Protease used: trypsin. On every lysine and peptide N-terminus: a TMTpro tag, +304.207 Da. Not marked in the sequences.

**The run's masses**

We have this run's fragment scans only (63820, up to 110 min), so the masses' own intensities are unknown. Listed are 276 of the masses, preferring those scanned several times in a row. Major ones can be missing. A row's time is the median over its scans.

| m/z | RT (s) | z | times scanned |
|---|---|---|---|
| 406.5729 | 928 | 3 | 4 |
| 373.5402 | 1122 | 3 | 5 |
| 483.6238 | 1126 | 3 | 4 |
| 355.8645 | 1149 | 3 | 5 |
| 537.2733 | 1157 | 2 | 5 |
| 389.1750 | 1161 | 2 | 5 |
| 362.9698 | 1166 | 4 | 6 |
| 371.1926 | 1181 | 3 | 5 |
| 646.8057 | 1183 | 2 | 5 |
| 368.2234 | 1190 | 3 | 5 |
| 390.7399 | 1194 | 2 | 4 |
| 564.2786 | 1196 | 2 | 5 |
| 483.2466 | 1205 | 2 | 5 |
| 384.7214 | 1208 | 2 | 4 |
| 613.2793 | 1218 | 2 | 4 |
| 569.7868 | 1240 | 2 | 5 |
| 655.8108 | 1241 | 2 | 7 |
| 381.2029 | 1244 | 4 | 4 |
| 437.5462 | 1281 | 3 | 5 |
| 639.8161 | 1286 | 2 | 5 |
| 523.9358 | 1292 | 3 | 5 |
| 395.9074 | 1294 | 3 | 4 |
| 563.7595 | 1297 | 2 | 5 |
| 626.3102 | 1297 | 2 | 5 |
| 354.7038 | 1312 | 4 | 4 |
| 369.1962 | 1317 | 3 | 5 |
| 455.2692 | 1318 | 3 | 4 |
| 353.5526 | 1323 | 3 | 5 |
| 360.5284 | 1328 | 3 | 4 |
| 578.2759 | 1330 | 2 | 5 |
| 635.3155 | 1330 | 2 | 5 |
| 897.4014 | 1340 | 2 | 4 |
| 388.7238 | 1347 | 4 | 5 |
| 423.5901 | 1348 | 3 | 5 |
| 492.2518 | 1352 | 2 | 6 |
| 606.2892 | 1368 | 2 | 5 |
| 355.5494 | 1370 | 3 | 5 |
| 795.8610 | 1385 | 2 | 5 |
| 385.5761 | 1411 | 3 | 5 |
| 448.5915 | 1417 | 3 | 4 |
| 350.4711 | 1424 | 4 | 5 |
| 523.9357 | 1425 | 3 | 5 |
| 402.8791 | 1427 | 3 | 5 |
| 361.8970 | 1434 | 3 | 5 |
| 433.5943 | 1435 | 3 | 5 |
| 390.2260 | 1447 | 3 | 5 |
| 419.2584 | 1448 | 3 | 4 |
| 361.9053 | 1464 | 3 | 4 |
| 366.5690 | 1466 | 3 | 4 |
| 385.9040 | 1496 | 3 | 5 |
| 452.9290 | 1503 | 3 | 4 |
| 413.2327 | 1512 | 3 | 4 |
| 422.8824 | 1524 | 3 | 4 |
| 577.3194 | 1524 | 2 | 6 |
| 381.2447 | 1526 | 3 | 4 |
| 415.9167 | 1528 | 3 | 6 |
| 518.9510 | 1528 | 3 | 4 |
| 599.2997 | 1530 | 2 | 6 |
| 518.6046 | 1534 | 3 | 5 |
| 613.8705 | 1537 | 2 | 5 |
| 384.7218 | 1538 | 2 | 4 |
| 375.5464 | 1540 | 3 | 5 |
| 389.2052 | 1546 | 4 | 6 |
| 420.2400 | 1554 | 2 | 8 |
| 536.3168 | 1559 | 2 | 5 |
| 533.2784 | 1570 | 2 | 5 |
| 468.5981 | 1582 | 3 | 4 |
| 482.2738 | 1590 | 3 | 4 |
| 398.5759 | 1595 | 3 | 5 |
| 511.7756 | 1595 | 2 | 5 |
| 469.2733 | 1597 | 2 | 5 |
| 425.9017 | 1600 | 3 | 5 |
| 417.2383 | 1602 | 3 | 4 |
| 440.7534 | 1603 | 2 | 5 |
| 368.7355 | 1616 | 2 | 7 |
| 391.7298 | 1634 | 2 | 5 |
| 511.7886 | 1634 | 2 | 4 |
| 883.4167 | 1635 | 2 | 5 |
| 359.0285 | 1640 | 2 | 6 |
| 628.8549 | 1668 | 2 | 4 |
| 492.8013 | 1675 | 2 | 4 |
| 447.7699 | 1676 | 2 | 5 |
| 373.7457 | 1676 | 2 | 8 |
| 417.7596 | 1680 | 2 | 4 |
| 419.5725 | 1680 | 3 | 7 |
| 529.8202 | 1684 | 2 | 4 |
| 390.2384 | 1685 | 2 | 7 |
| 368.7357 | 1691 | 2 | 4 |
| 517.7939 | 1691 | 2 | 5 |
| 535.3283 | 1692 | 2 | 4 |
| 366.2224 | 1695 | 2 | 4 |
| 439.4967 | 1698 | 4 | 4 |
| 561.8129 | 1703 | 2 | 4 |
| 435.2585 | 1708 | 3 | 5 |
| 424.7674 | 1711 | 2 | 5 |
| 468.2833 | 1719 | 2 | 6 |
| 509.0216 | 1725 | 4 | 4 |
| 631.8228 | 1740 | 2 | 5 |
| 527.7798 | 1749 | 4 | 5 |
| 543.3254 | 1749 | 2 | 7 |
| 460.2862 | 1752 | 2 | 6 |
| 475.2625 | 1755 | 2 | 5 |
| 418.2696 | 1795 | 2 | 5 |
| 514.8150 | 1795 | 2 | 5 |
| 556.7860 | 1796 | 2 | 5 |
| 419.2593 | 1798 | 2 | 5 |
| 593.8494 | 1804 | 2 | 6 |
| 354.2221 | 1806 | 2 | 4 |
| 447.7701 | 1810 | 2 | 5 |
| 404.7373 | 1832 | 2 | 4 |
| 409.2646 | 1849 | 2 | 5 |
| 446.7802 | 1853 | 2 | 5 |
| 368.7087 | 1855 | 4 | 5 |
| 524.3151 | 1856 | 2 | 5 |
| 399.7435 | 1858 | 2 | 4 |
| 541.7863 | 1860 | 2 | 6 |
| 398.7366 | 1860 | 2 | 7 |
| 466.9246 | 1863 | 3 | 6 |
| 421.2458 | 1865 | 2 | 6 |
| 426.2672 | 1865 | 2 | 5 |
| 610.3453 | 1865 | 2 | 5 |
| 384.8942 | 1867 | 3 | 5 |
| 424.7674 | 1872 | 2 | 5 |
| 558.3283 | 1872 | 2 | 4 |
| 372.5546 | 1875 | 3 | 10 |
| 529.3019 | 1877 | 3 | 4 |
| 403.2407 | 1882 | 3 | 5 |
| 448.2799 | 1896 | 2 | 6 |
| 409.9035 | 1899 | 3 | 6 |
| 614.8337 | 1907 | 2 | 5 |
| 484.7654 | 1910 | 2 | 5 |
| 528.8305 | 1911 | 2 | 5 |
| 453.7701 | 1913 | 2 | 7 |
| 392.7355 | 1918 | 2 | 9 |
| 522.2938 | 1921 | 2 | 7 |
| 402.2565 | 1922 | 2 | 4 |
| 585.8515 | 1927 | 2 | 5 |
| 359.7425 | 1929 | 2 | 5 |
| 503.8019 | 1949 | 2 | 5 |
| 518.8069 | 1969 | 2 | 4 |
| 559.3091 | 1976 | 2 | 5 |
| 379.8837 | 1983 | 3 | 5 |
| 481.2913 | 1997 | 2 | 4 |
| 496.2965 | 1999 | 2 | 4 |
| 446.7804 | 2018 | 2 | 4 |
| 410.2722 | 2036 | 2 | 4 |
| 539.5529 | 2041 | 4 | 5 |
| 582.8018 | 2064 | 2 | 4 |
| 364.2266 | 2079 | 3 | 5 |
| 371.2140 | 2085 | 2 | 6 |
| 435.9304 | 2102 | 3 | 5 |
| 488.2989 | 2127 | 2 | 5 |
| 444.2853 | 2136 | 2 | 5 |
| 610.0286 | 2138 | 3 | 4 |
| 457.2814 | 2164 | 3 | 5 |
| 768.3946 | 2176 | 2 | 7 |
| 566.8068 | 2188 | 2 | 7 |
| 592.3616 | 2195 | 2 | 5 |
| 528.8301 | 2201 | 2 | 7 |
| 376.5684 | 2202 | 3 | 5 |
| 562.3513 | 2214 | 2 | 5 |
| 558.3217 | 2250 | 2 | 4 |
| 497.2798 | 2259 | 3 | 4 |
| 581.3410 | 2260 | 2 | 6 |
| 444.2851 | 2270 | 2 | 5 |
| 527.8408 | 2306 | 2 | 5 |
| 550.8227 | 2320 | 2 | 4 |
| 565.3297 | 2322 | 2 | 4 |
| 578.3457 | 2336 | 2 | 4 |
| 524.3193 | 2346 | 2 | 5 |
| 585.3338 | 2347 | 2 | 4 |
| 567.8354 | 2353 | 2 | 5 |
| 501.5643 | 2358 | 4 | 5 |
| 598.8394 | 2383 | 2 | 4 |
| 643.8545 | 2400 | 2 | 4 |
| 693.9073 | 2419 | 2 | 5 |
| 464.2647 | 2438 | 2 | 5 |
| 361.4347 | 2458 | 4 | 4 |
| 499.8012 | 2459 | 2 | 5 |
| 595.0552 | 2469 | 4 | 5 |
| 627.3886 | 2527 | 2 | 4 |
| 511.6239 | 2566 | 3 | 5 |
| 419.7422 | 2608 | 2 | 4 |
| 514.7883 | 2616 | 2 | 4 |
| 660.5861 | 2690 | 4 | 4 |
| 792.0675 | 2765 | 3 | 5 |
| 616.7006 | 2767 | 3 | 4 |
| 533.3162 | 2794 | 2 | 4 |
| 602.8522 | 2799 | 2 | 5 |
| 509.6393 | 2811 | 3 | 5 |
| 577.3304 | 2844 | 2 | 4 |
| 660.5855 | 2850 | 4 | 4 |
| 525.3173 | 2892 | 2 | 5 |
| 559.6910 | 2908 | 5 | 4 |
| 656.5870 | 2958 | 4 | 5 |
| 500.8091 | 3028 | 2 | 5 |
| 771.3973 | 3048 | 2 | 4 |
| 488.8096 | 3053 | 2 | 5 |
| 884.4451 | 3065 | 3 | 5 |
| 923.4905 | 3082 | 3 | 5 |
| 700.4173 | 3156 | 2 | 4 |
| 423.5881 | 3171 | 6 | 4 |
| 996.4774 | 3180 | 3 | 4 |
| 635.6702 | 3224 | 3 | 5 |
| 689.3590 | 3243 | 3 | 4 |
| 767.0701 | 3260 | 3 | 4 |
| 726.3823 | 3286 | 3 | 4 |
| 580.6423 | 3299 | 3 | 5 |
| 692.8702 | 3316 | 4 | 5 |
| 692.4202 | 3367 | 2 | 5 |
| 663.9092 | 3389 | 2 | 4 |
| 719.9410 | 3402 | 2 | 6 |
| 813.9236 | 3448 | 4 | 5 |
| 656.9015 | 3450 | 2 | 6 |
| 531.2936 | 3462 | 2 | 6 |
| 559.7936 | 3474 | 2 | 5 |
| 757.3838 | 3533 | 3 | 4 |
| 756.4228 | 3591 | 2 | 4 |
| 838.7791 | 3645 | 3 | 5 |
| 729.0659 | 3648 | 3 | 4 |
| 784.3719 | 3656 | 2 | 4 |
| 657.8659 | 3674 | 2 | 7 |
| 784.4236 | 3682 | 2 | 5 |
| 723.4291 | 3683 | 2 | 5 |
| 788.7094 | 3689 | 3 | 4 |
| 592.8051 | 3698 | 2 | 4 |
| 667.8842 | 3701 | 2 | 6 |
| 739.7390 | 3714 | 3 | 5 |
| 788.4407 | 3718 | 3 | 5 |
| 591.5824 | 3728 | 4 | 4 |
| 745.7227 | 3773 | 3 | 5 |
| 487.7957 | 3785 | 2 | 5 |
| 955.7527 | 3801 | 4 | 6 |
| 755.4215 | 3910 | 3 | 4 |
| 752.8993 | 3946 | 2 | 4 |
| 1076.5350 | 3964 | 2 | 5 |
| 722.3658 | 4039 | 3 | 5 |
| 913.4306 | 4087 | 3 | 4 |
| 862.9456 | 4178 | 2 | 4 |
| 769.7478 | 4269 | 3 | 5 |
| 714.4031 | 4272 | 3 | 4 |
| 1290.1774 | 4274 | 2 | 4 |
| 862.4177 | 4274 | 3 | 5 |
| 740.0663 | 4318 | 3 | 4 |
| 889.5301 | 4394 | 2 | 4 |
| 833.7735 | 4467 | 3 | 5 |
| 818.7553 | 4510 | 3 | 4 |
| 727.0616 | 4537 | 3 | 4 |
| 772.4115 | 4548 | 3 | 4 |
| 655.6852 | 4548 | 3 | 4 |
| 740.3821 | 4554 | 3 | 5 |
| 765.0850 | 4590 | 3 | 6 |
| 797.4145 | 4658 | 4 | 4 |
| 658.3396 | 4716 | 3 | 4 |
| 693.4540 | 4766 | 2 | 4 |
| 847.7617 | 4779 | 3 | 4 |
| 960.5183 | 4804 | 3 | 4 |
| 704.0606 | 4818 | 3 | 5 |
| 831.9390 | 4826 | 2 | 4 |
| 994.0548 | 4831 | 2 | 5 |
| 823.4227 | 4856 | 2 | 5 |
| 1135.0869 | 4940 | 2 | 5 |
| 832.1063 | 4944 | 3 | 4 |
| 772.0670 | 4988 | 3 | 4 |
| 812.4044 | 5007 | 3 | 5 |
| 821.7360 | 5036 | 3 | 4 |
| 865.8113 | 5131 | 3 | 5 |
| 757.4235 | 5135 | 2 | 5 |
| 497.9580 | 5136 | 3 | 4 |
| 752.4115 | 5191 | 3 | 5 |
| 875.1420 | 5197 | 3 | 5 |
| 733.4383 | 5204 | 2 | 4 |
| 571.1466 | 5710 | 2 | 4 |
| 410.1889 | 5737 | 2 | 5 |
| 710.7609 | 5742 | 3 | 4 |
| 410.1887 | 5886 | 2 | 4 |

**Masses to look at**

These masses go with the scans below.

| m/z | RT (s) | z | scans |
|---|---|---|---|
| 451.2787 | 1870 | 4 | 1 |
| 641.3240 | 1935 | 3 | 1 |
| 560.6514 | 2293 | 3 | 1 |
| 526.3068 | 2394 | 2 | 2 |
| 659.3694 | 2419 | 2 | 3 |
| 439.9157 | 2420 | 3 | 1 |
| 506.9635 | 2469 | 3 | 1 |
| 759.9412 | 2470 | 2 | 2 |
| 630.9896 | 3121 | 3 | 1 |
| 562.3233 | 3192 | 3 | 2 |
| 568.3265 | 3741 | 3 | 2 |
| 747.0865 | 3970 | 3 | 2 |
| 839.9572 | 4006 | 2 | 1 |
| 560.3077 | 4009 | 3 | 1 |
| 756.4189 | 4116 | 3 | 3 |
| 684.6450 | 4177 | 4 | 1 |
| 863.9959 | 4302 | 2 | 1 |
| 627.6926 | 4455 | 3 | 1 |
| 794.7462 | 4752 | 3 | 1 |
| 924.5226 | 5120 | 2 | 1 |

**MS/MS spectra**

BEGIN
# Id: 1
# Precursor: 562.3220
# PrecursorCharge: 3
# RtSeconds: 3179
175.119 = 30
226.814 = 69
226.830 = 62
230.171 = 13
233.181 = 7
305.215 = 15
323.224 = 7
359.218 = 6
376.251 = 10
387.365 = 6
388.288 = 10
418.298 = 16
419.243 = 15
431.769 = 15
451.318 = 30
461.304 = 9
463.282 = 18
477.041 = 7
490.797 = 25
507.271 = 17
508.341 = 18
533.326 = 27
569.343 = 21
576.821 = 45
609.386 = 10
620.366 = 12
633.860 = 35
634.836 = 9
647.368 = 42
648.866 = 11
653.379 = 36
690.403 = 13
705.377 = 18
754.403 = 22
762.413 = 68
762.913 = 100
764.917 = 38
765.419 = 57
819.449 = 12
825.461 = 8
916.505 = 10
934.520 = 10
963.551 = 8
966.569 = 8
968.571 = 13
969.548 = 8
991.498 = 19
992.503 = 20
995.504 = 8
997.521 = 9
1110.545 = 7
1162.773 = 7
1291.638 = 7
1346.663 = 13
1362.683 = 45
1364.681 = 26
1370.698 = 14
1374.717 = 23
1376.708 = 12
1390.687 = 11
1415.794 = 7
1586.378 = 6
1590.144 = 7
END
Possible sequences:
1. IN(+0.98)GDKEIMR - 99%
Peak assignments: 576.821 y7(2+); 633.860 b6(2+); 175.119 y1; 533.326 b2; 490.797 y5(2+); 569.343 b5(2+); 705.377 b4; 418.298 b1; 305.215 intact tag; 419.243 y3; 690.403 b7(2+)

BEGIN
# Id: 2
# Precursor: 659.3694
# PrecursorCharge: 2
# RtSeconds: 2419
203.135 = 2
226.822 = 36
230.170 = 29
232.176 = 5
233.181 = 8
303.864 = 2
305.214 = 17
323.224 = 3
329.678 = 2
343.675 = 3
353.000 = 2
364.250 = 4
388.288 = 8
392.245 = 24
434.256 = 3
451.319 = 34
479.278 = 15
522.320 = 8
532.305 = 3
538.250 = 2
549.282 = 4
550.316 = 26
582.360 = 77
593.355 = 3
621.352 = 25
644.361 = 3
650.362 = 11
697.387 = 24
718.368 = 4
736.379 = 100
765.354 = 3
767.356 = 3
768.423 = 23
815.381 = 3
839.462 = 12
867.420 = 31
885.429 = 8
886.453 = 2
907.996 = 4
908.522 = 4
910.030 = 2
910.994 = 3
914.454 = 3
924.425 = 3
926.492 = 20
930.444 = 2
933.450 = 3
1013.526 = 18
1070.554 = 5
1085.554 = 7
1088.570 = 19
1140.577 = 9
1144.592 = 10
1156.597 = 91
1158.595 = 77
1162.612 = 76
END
Possible sequences:
1. SSAADMK - 99%
Peak assignments: 736.379 b5; 582.360 y2; 451.319 y1; 867.420 b6; 550.316 b3; 621.352 b4; 697.387 y3; 392.245 b1; 768.423 y4; 926.492 y6; 305.214 intact tag; 479.278 b2; 839.462 y5; 650.362 prec-18(2+); 522.320 a3; 364.250 a1; 718.368 b5-18; 532.305 b3-18; 593.355 a4

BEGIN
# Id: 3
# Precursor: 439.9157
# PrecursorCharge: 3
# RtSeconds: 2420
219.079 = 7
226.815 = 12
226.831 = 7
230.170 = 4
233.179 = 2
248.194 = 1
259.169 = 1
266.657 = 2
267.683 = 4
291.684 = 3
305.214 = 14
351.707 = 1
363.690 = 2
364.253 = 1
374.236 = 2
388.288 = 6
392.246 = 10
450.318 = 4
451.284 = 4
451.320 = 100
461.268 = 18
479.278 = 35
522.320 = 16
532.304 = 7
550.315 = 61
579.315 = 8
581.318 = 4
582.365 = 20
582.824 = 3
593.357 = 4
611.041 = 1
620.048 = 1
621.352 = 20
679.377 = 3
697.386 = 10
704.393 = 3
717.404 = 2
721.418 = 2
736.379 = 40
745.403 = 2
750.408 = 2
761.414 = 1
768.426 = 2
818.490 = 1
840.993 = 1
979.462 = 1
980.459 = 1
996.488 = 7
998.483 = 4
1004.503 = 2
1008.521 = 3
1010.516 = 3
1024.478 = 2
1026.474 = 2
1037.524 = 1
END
The same neutral mass as scan 2, in a different charge state and at about the same time. Shared peaks include that scan's b2, b3, b4, b5, y1, y2, y3 and y4.
Possible sequences:
1. SSAADMK - 99%
Peak assignments: 451.320 y1; 550.315 b3; 736.379 b5; 479.278 b2; 621.352 b4; 582.365 y2; 461.268 b2-18; 522.320 a3; 305.214 intact tag; 392.246 b1; 697.386 y3; 532.304 b3-18; 451.284 a2; 593.357 a4; 679.377 y3-18; 291.684 y2(2+); 768.426 y4; 750.408 y4-18; 364.253 a1

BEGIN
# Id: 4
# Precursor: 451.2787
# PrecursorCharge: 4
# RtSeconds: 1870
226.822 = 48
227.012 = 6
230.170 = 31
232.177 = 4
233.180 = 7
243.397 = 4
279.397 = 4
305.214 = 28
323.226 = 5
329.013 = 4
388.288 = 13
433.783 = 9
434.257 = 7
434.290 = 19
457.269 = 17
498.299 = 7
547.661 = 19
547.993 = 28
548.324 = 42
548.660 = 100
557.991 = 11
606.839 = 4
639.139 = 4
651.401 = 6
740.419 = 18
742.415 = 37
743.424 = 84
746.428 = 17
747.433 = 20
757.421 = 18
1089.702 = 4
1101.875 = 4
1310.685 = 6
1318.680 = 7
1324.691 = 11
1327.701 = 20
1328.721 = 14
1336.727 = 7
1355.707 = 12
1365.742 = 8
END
Possible sequences:
1. EKEREAK - 55%
Peak assignments: 305.214 intact tag; 434.290 y1-17; 433.783 b2(2+); 434.257 b1; 498.299 b3(2+); 651.401 y3

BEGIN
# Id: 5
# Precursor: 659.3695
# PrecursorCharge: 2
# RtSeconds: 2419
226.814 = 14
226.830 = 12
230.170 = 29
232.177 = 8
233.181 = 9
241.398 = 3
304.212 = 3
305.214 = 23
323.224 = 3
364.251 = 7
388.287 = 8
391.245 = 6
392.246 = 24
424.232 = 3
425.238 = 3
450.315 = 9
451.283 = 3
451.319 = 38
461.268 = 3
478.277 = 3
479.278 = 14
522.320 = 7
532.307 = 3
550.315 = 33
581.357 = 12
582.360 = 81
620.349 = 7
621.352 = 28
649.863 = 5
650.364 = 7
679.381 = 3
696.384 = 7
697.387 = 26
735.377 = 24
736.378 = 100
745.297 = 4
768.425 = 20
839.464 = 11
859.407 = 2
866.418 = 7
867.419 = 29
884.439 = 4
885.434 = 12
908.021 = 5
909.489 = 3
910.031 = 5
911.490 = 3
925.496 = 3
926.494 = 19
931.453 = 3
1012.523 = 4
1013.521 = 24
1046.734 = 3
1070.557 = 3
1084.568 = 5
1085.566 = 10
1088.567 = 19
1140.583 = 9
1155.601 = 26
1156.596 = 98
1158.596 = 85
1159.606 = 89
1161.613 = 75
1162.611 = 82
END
Same precursor as scan 2 and at about the same time. Shared peaks include scan 2's b5, b6, y1, y2, y3, y4, y5 and y6.
Possible sequences:
1. SSAADMK - 99%
Peak assignments: 736.378 b5; 582.360 y2; 451.319 y1; 550.315 b3; 867.419 b6; 621.352 b4; 697.387 y3; 392.246 b1; 305.214 intact tag; 768.425 y4; 926.494 y6; 479.278 b2; 839.464 y5; 522.320 a3; 364.251 a1; 650.364 prec-18(2+); 451.283 a2; 532.307 b3-18; 679.381 y3-18; 461.268 b2-18

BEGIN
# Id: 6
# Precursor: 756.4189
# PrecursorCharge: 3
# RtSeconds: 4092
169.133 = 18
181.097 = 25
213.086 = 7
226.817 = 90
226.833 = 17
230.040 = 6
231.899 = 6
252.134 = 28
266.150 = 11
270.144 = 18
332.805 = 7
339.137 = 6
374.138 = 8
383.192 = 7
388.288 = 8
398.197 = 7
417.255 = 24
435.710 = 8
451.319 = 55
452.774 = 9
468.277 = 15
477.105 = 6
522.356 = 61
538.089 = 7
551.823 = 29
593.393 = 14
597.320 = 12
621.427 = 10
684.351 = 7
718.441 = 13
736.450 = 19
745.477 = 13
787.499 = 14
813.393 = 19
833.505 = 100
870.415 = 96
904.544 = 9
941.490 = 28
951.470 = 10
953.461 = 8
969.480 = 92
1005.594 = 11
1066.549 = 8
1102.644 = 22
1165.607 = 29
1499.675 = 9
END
Possible sequences:
1. YESEGVPVPTAPS(+27.99)VAK - 90%
Peak assignments: 833.505 y5; 870.415 b5; 969.480 b6; 522.356 y2; 451.319 y1; 551.823 y8(2+); 1165.607 b8; 252.134 int(PTA-18); 941.490 a6; 417.255 y5(2+); 1102.644 y8; 813.393 b4; 736.450 y4; 270.144 int(PTA); 468.277 b1; 718.441 y4-18; 597.320 b2; 1005.594 y7; 621.427 y3; 951.470 b6-18; 904.544 y6; 452.774 y6(2+); 684.351 b3; 383.192 int(EGVP); 213.086 int(PS(+27.99))

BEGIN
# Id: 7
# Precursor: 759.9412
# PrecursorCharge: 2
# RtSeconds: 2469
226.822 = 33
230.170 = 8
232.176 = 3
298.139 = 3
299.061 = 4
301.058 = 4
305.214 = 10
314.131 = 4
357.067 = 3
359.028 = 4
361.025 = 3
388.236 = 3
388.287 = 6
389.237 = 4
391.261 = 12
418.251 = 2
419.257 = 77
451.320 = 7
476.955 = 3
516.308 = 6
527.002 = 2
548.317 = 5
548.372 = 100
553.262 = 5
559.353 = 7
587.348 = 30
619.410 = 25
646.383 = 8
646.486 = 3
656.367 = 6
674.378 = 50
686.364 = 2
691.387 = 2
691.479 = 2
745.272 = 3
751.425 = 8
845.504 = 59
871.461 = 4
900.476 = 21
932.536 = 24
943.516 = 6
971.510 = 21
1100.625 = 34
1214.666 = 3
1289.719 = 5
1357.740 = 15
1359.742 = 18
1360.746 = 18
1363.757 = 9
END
Possible sequences:
1. NPASPEAPK - 99%
Peak assignments: 548.372 y2; 419.257 b1; 845.504 y5; 674.378 b4; 1100.625 y8; 587.348 b3; 619.410 y3; 932.536 y6; 971.510 b7; 900.476 b6; 391.261 a1; 305.214 intact tag; 751.425 prec-17(2+); 646.383 a4; 451.320 y1; 559.353 a3; 656.367 b4-18; 516.308 b2; 943.516 a7; 553.262 int(PASPEA); 298.139 int(PEA)

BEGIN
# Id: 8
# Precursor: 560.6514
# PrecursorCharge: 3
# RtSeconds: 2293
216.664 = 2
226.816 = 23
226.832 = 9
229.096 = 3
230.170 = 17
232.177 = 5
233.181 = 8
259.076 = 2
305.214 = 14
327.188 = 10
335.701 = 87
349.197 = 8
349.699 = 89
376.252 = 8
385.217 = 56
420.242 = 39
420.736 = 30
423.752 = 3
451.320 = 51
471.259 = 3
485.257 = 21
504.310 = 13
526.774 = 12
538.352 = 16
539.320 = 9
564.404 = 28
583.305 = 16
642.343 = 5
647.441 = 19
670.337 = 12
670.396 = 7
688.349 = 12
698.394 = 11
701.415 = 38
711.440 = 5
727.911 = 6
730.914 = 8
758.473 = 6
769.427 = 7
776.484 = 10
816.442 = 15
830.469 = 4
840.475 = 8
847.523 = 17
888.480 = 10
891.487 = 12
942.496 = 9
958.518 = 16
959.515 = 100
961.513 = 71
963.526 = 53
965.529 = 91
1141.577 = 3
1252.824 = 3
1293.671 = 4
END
Possible sequences:
1. AQGHAAEM(+15.99)LK - 99%
Peak assignments: 965.529 y6-17; 349.699 b4(2+); 385.217 b5(2+); 451.320 y1; 420.736 b6(2+); 564.404 y2; 485.257 b7(2+); 647.441 y3-64; 847.523 y5-64; 305.214 intact tag; 504.310 b2; 698.394 b4; 776.484 y4-64; 539.320 prec-64(3+); 840.475 prec(2+); 376.252 b1; 769.427 b5; 670.396 a4; 711.440 y3

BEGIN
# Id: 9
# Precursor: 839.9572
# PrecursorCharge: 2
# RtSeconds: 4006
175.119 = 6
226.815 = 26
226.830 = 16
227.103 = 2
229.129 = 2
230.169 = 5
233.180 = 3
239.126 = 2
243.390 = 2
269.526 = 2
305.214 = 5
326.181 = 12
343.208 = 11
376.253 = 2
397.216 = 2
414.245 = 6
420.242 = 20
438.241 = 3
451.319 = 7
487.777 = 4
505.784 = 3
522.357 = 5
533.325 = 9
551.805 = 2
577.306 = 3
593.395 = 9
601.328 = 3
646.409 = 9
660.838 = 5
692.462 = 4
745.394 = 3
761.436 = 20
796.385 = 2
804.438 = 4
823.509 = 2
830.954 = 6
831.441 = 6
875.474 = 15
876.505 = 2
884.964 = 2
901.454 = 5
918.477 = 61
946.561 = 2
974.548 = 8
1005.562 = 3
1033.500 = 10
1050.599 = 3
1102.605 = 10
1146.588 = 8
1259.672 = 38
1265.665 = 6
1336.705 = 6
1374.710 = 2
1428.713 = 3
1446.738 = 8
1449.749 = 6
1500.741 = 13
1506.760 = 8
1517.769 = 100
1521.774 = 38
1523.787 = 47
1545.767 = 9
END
Possible sequences:
1. DLLDNVQYAPAR - 99%
Peak assignments: 918.477 y8; 1259.672 y11; 761.436 b4; 420.242 b1; 875.474 b5; 326.181 y3-17; 343.208 y3; 1033.500 y9; 1102.605 b7; 533.325 b2; 646.409 b3; 974.548 b6; 1146.588 y10; 831.441 prec-17(2+); 830.954 prec-18(2+); 1265.665 b8; 175.119 y1; 414.245 y4; 1336.705 b9; 901.454 y8-17; 305.214 intact tag; 804.438 y7; 577.306 y5; 397.216 y4-17; 229.129 y2-17

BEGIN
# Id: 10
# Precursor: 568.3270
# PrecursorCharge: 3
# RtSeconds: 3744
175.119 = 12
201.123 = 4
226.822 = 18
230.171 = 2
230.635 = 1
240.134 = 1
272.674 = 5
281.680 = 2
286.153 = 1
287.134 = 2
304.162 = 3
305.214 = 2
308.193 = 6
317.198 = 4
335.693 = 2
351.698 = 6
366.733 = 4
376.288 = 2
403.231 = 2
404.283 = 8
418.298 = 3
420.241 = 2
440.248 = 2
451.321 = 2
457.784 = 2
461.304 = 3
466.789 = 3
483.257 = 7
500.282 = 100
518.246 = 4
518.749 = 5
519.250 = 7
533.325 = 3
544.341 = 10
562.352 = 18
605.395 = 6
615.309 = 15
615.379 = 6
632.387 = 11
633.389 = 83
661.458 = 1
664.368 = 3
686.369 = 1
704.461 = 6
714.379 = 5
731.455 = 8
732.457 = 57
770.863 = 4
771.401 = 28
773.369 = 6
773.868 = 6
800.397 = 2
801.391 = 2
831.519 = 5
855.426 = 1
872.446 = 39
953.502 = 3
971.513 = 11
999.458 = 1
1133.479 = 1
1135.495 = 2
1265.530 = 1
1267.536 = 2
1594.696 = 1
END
Possible sequences:
1. VGTAVVTGVDPVER - 99%
Peak assignments: 500.282 y4; 633.389 b4; 732.457 b5; 872.446 y8; 771.401 y7; 562.352 b3; 615.309 y5; 175.119 y1; 971.513 y9; 544.341 b3-18; 404.283 b1; 483.257 y4-17; 704.461 a5; 615.379 b4-18; 605.395 a4; 831.519 b6; 714.379 y6; 201.123 int(VT); 461.304 b2; 304.162 y2; 953.502 y9-18; 403.231 y3; 305.214 intact tag; 376.288 a1; 287.134 y2-17; 855.426 y8-17; 286.153 y2-18

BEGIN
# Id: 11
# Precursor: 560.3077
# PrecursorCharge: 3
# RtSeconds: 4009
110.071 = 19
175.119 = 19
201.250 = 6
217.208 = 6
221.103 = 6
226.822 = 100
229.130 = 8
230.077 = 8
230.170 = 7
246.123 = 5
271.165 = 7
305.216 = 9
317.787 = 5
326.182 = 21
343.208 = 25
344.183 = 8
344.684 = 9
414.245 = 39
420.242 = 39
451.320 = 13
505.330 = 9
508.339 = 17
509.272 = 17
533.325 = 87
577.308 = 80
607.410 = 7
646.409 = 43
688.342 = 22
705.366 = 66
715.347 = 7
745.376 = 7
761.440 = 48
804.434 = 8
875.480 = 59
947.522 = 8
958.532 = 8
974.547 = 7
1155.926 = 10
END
The same neutral mass as scan 9, at another charge and at about the same time. Recurring here: scan 9's b4, b5, b6, y1, y3, y4, y5 and y7.
Possible sequences:
1. DLLDNVQYAPAR - 99%
Peak assignments: 533.325 b2; 577.308 y5; 705.366 y6; 875.480 b5; 761.440 b4; 646.409 b3; 414.245 y4; 420.242 b1; 343.208 y3; 688.342 y6-17; 326.182 y3-17; 175.119 y1; 305.216 intact tag; 505.330 a2; 804.434 y7; 230.077 int(DN); 229.130 y2-17; 974.547 b6

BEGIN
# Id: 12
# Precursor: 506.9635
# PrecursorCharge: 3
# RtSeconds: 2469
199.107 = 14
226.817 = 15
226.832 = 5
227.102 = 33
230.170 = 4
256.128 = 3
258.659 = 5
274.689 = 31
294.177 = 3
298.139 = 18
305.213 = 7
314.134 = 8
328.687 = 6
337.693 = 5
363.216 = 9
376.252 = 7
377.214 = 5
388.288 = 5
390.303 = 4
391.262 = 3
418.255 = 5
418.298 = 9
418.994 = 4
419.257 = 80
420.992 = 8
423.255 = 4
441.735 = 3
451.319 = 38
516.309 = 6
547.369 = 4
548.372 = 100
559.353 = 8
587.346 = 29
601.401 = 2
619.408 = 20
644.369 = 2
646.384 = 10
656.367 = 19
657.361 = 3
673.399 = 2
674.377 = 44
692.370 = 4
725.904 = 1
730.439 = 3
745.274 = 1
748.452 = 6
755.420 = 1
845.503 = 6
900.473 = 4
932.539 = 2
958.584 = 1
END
Same neutral mass as scan 7, in a different charge state and at about the same time. The peaks in common include scan 7's b3, b4, b6, y1, y2, y3, y5 and y6.
Possible sequences:
1. NPASPEAPK - 99%
Peak assignments: 548.372 y2; 419.257 b1; 674.377 b4; 451.319 y1; 227.102 int(PE); 274.689 y2(2+); 587.346 b3; 619.408 y3; 656.367 b4-18; 298.139 int(PEA); 199.107 int(PE-28); 646.384 a4; 314.134 int(SPE); 559.353 a3; 305.213 intact tag; 748.452 y4; 516.309 b2; 845.503 y5; 423.255 y5(2+); 900.473 b6; 391.262 a1; 256.128 int(PAS); 730.439 y4-18; 932.539 y6; 601.401 y3-18

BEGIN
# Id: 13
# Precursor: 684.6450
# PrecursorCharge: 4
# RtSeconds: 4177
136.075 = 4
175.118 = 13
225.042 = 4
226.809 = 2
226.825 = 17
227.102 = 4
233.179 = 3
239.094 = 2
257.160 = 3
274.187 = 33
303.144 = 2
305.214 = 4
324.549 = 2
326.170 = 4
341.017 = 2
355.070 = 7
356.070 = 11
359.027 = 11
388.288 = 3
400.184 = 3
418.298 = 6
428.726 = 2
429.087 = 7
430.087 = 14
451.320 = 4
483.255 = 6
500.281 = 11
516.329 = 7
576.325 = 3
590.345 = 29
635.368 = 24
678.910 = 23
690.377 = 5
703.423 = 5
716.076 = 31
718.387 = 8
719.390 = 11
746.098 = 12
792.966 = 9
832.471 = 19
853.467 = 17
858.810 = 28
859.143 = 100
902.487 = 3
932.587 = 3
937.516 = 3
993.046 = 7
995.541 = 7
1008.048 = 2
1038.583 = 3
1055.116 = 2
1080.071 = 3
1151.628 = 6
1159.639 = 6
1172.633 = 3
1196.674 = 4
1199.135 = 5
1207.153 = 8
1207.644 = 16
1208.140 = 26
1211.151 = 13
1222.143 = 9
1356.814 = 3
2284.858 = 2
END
Possible sequences:
1. LGDIEYREVPVEVKPEVR - 99%
Peak assignments: 274.187 y2; 716.076 y15(3+); 590.345 b3; 635.368 y13(3+); 678.910 y9(2+); 832.471 b5; 175.118 y1; 746.098 b14(3+); 500.281 y4; 792.966 y11(2+); 516.329 y6(2+); 995.541 b6; 418.298 b1; 1159.639 y17(2+); 1151.628 b7; 483.255 y4-17; 703.423 b4; 690.377 b9(2+); 136.075 imm Y; 305.214 intact tag; 326.170 int(EVP); 227.102 int(PE); 932.587 y5; 902.487 b13(2+); 576.325 b7(2+); 1356.814 y9; 257.160 y2-17

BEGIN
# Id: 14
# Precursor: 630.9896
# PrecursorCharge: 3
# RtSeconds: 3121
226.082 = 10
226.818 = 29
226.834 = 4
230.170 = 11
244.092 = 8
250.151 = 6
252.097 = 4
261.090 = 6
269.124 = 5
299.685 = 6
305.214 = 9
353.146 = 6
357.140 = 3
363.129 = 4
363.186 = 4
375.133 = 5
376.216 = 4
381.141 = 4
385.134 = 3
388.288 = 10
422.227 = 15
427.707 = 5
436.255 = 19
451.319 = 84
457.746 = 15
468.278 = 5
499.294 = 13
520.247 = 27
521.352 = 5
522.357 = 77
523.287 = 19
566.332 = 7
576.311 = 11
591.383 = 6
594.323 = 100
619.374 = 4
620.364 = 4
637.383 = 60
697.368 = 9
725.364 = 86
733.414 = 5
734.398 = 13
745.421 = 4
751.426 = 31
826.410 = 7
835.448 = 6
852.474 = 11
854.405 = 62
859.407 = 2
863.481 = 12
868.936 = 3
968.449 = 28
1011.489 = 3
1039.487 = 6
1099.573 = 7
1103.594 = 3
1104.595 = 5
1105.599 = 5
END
Possible sequences:
1. MSAMENATNN(+0.98)AK - 99%
Peak assignments: 594.323 b3; 725.364 b4; 451.319 y1; 522.357 y2; 854.405 b5; 637.383 y3; 751.426 y4; 968.449 b6; 436.255 b1; 523.287 b2; 734.398 y4-17; 852.474 y5; 576.311 b3-18; 226.082 int(EN-18); 697.368 a4; 305.214 intact tag; 244.092 int(EN); 566.332 a3; 826.410 a5; 1039.487 b7; 261.090 int(ME); 835.448 y5-17; 375.133 int(MEN); 733.414 y4-18; 376.216 y4(2+); 619.374 y3-18; 1011.489 a7

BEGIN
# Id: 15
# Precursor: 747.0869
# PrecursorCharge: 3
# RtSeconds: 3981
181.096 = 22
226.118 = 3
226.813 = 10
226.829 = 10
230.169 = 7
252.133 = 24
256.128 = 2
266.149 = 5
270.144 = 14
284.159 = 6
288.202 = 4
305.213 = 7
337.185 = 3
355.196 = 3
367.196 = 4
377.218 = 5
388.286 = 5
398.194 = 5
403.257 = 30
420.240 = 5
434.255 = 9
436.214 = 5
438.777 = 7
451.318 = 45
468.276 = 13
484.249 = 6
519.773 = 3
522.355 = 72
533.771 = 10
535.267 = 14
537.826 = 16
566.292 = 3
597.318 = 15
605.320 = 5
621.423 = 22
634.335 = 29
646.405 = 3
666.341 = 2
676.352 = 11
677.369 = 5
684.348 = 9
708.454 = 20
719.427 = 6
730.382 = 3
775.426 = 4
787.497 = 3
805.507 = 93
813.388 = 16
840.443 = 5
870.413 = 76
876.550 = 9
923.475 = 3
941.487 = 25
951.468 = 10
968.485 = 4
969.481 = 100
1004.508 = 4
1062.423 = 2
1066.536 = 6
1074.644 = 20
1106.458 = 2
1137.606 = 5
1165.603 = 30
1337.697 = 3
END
Relative to scan 6, this peptide measures about 28.00 Da lighter. Shared peaks include scan 6's b3, b4, b5, b6, b8, y1, y2 and y3. Shifted by that mass, divided by the ion's charge: scan 6's y4 to 708.454, y5 to 805.507, y5(2+) to 403.257, y6 to 876.550, y6(2+) to 438.777.
Possible sequences:
1. YESEGVPVPTAPSVAK - 99%
Peak assignments: 969.481 b6; 805.507 y5; 870.413 b5; 522.355 y2; 451.318 y1; 403.257 y5(2+); 1165.603 b8; 941.487 a6; 252.133 int(PTA-18); 621.423 y3; 708.454 y4; 1074.644 y8; 537.826 y8(2+); 813.388 b4; 597.318 b2; 270.144 int(PTA); 468.276 b1; 951.468 b6-18; 876.550 y6; 684.348 b3; 305.213 intact tag; 438.777 y6(2+); 284.159 int(PSV); 1066.536 b7; 1137.606 a8; 266.149 int(PSV-18); 367.196 int(PTAP); 355.196 int(APSV); 787.497 y5-18; 666.341 b3-18; 256.128 int(APS)

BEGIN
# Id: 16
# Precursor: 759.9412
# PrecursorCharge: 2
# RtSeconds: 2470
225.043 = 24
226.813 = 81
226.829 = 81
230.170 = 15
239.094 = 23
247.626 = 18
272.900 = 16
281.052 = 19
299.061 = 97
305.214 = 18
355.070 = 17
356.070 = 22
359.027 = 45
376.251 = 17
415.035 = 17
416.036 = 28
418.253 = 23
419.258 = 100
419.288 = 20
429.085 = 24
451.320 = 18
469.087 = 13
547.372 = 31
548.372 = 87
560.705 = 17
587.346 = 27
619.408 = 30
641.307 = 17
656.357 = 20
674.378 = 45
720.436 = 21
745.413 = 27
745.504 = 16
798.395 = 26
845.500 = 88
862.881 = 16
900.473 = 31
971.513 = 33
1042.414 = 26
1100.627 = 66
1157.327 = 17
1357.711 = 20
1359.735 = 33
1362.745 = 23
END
The same precursor as scan 7 and at about the same time. Shared peaks include scan 7's b4, b6, b7, y1, y2, y3, y5 and y8.
Possible sequences:
1. NPASPEAPK - 99%
Peak assignments: 419.258 b1; 845.500 y5; 548.372 y2; 1100.627 y8; 674.378 b4; 971.513 b7; 900.473 b6; 619.408 y3; 587.346 b3; 451.320 y1; 305.214 intact tag

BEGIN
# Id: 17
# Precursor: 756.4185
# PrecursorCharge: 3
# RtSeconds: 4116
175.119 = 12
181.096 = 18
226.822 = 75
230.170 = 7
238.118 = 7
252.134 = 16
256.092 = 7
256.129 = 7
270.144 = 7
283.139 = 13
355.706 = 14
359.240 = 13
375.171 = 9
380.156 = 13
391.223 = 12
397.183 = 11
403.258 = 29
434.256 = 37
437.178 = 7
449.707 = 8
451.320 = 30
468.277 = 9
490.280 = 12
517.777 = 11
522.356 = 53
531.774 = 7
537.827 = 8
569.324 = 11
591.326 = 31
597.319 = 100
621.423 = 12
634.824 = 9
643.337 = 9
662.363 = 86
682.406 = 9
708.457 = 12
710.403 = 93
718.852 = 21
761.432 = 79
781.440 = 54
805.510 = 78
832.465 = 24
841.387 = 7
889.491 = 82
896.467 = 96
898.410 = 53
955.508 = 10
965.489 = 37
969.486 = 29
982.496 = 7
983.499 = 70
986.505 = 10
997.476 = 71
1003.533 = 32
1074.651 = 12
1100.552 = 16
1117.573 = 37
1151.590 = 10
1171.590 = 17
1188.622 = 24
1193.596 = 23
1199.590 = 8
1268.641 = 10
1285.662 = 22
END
Same precursor as scan 6 and at about the same time. A modification may sit on another residue here, which would move the fragments between the two sites. Recurring here: that scan's b1, b2, y1, y2 and y3.
Possible sequences:
1. YES(+27.99)EGVPVPTAPSVAK - 90%
Peak assignments: 597.319 b2; 805.510 y5; 997.476 b6; 522.356 y2; 898.410 b5; 451.320 y1; 969.486 a6; 403.258 y5(2+); 1193.596 b8; 252.134 int(PTA-18); 1074.651 y8; 621.423 y3; 708.457 y4; 569.324 a2; 468.277 b1; 537.827 y8(2+); 256.129 int(APS); 270.144 int(PTA); 841.387 b4; 238.118 int(APS-18)

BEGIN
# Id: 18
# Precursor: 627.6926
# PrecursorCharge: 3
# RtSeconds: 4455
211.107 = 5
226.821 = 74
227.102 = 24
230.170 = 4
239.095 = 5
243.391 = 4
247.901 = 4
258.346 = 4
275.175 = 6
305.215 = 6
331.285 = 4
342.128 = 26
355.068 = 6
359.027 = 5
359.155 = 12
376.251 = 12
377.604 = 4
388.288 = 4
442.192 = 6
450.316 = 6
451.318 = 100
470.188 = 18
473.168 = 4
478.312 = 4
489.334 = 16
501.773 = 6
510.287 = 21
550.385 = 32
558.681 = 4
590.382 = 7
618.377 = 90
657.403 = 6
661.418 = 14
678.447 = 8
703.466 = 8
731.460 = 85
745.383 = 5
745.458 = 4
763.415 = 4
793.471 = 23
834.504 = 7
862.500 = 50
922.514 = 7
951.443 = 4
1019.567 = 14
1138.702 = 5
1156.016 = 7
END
Possible sequences:
1. ALELMPEDQVK - 99%
Peak assignments: 451.318 y1; 618.377 b3; 731.460 b4; 862.500 b5; 550.385 y2; 342.128 int(PED); 227.102 int(PE); 793.471 y4; 510.287 y6(2+); 470.188 int(PEDQ); 489.334 b2; 1019.567 y6; 661.418 y3-17; 376.251 b1; 703.466 a4; 678.447 y3; 590.382 a3; 834.504 a5; 922.514 y5; 501.773 y6-17(2+); 305.215 intact tag; 473.168 int(MPED)

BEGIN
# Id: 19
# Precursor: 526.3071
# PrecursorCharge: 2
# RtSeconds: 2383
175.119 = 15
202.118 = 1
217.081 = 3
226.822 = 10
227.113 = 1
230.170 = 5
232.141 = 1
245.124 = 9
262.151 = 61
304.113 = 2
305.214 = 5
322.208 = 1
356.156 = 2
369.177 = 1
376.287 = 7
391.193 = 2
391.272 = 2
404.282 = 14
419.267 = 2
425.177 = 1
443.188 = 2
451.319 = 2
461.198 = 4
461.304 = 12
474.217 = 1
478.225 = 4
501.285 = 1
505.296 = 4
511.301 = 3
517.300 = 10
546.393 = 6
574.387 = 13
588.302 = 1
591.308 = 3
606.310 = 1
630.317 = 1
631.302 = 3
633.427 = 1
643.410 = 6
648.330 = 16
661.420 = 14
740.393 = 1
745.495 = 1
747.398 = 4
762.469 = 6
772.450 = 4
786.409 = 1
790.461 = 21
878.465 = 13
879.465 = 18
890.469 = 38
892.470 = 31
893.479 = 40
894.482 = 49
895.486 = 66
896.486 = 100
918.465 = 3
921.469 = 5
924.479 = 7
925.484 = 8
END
Possible sequences:
1. VGLSESR - 99%
Peak assignments: 262.151 y2; 790.461 b5; 648.330 y6; 175.119 y1; 404.282 b1; 661.420 b4; 574.387 b3; 461.304 b2; 517.300 prec-18(2+); 245.124 y2-17; 376.287 a1; 762.469 a5; 643.410 b4-18; 546.393 a3; 305.214 intact tag; 772.450 b5-18; 478.225 y4; 461.198 y4-17; 631.302 y6-17; 591.308 y5; 391.193 y3; 304.113 int(SES); 633.427 a4; 630.317 y6-18

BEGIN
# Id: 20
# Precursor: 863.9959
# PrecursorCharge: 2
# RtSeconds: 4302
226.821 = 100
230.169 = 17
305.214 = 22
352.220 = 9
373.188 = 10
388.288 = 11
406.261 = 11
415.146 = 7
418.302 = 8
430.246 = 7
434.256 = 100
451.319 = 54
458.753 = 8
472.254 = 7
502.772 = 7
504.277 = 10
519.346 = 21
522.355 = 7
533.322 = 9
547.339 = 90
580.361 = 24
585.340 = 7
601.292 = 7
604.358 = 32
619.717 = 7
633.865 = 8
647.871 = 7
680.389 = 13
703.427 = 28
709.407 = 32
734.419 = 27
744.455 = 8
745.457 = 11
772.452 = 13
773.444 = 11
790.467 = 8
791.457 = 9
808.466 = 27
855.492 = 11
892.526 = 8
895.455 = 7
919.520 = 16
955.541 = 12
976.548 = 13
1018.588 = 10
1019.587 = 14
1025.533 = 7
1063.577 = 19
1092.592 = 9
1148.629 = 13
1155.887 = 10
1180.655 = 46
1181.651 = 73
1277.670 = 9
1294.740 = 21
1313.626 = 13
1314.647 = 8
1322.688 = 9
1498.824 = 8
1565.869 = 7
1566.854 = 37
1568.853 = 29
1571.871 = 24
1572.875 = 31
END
Possible sequences:
1. ELPQFVEEK - 99%
Peak assignments: 434.256 b1; 547.339 b2; 451.319 y1; 1180.655 y7; 709.407 y3; 808.466 y4; 580.361 y2; 305.214 intact tag; 519.346 a2; 919.520 b5; 772.452 b4; 955.541 y5; 406.261 a1; 855.492 prec-17(2+); 1018.588 b6; 373.188 int(PQF); 744.455 a4; 790.467 y4-18; 472.254 int(PQFV)

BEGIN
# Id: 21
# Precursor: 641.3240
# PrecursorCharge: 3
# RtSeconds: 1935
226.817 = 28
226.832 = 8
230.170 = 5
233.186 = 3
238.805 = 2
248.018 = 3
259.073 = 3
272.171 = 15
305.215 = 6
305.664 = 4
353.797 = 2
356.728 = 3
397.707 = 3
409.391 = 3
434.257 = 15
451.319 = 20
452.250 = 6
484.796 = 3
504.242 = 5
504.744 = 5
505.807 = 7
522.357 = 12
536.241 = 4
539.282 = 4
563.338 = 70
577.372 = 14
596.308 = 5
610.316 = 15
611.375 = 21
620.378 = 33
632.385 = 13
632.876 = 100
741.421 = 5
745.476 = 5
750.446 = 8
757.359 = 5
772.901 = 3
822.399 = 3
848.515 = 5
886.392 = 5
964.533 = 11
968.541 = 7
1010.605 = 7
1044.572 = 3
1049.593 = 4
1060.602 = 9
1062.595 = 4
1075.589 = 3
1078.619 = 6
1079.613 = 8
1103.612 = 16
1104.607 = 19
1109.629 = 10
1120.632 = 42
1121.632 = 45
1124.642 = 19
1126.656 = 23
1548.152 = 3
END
Possible sequences:
1. M(+15.99)SAM(+15.99)ENATNNAK - 90%
Peak assignments: 451.319 y1; 610.316 b3; 522.357 y2; 750.446 y4; 305.215 intact tag; 452.250 b1; 757.359 b4; 886.392 b5; 539.282 b2; 822.399 b5-64

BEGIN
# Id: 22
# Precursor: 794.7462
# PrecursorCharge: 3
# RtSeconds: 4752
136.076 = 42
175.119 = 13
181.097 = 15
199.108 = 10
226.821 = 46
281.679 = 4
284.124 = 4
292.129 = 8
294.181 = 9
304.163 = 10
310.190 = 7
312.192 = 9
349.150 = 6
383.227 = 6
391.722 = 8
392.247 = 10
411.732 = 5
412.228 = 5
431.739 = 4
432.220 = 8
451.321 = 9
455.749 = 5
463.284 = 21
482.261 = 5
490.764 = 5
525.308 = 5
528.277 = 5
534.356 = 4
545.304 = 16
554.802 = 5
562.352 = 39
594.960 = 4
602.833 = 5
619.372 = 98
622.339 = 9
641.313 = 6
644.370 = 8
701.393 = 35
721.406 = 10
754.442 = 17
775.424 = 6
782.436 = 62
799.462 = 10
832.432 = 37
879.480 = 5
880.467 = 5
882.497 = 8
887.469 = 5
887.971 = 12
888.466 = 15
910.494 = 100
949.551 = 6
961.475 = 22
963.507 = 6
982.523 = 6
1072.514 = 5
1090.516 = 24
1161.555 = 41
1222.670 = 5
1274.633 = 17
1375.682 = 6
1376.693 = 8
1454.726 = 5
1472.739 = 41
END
Possible sequences:
1. SAVGYQPTLAEEMGVLQER - 99%
Peak assignments: 910.494 b6; 619.372 b4; 782.436 b5; 136.076 imm Y; 1161.555 y10; 1472.739 y13; 562.352 b3; 832.432 y7; 701.393 y6; 1090.516 y9; 961.475 y8; 463.284 b2; 1274.633 y11; 754.442 a5; 545.304 y4; 181.097 int(PT-18); 175.119 y1; 199.108 int(PT); 304.163 y2; 392.247 b1; 294.181 int(PTL-18); 312.192 int(PTL); 292.129 int(YQ); 882.497 a6; 644.370 y5; 1376.693 y12 13C; 432.220 y3; 641.313 int(PTLAEE); 383.227 int(PTLA); 349.150 int(GYQ); 1375.682 y12; 1454.726 y13-18; 1072.514 y9-18; 528.277 y4-17; 534.356 a3

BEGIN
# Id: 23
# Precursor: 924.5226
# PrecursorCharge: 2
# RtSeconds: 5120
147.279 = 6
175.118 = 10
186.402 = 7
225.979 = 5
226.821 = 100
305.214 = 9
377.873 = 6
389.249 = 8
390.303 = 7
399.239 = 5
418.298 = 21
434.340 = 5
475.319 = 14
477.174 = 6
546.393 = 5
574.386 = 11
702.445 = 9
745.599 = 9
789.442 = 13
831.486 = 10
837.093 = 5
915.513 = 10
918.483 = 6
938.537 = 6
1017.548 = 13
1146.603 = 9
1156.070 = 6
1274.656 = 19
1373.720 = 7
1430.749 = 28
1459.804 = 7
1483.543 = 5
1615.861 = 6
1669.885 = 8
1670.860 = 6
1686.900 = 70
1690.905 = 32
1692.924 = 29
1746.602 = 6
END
Possible sequences:
1. LGVQEVEASIETLR - 99%
Peak assignments: 1430.749 y13; 418.298 b1; 1274.656 y11; 475.319 b2; 789.442 y7; 1017.548 y9; 574.386 b3; 831.486 b5; 915.513 prec-18(2+); 175.118 y1; 702.445 b4; 1146.603 y10; 305.214 intact tag; 389.249 y3; 390.303 a1; 1373.720 y12; 1459.804 b11; 918.483 y8; 546.393 a3

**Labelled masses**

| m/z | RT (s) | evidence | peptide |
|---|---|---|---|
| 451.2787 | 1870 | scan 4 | EKEREAK (uncertain) |
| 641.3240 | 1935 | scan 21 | M(+15.99)SAM(+15.99)ENATNNAK |
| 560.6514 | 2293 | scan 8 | AQGHAAEM(+15.99)LK |
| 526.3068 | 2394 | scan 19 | VGLSESR |
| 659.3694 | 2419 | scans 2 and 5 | SSAADMK |
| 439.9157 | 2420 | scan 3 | SSAADMK |
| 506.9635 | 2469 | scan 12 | NPASPEAPK |
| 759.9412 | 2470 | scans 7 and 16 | NPASPEAPK |
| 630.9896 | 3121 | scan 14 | MSAMENATNN(+0.98)AK |
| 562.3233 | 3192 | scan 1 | IN(+0.98)GDKEIMR |
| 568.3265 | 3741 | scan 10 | VGTAVVTGVDPVER |
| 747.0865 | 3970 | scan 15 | YESEGVPVPTAPSVAK |
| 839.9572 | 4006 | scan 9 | DLLDNVQYAPAR |
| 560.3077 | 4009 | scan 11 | DLLDNVQYAPAR |
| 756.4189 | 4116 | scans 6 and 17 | YESEGVPVPTAPS(+27.99)VAK |
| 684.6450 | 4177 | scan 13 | LGDIEYREVPVEVKPEVR |
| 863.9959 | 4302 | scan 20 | ELPQFVEEK |
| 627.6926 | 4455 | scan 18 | ALELMPEDQVK |
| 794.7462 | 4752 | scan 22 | SAVGYQPTLAEEMGVLQER |
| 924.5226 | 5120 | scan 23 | LGVQEVEASIETLR |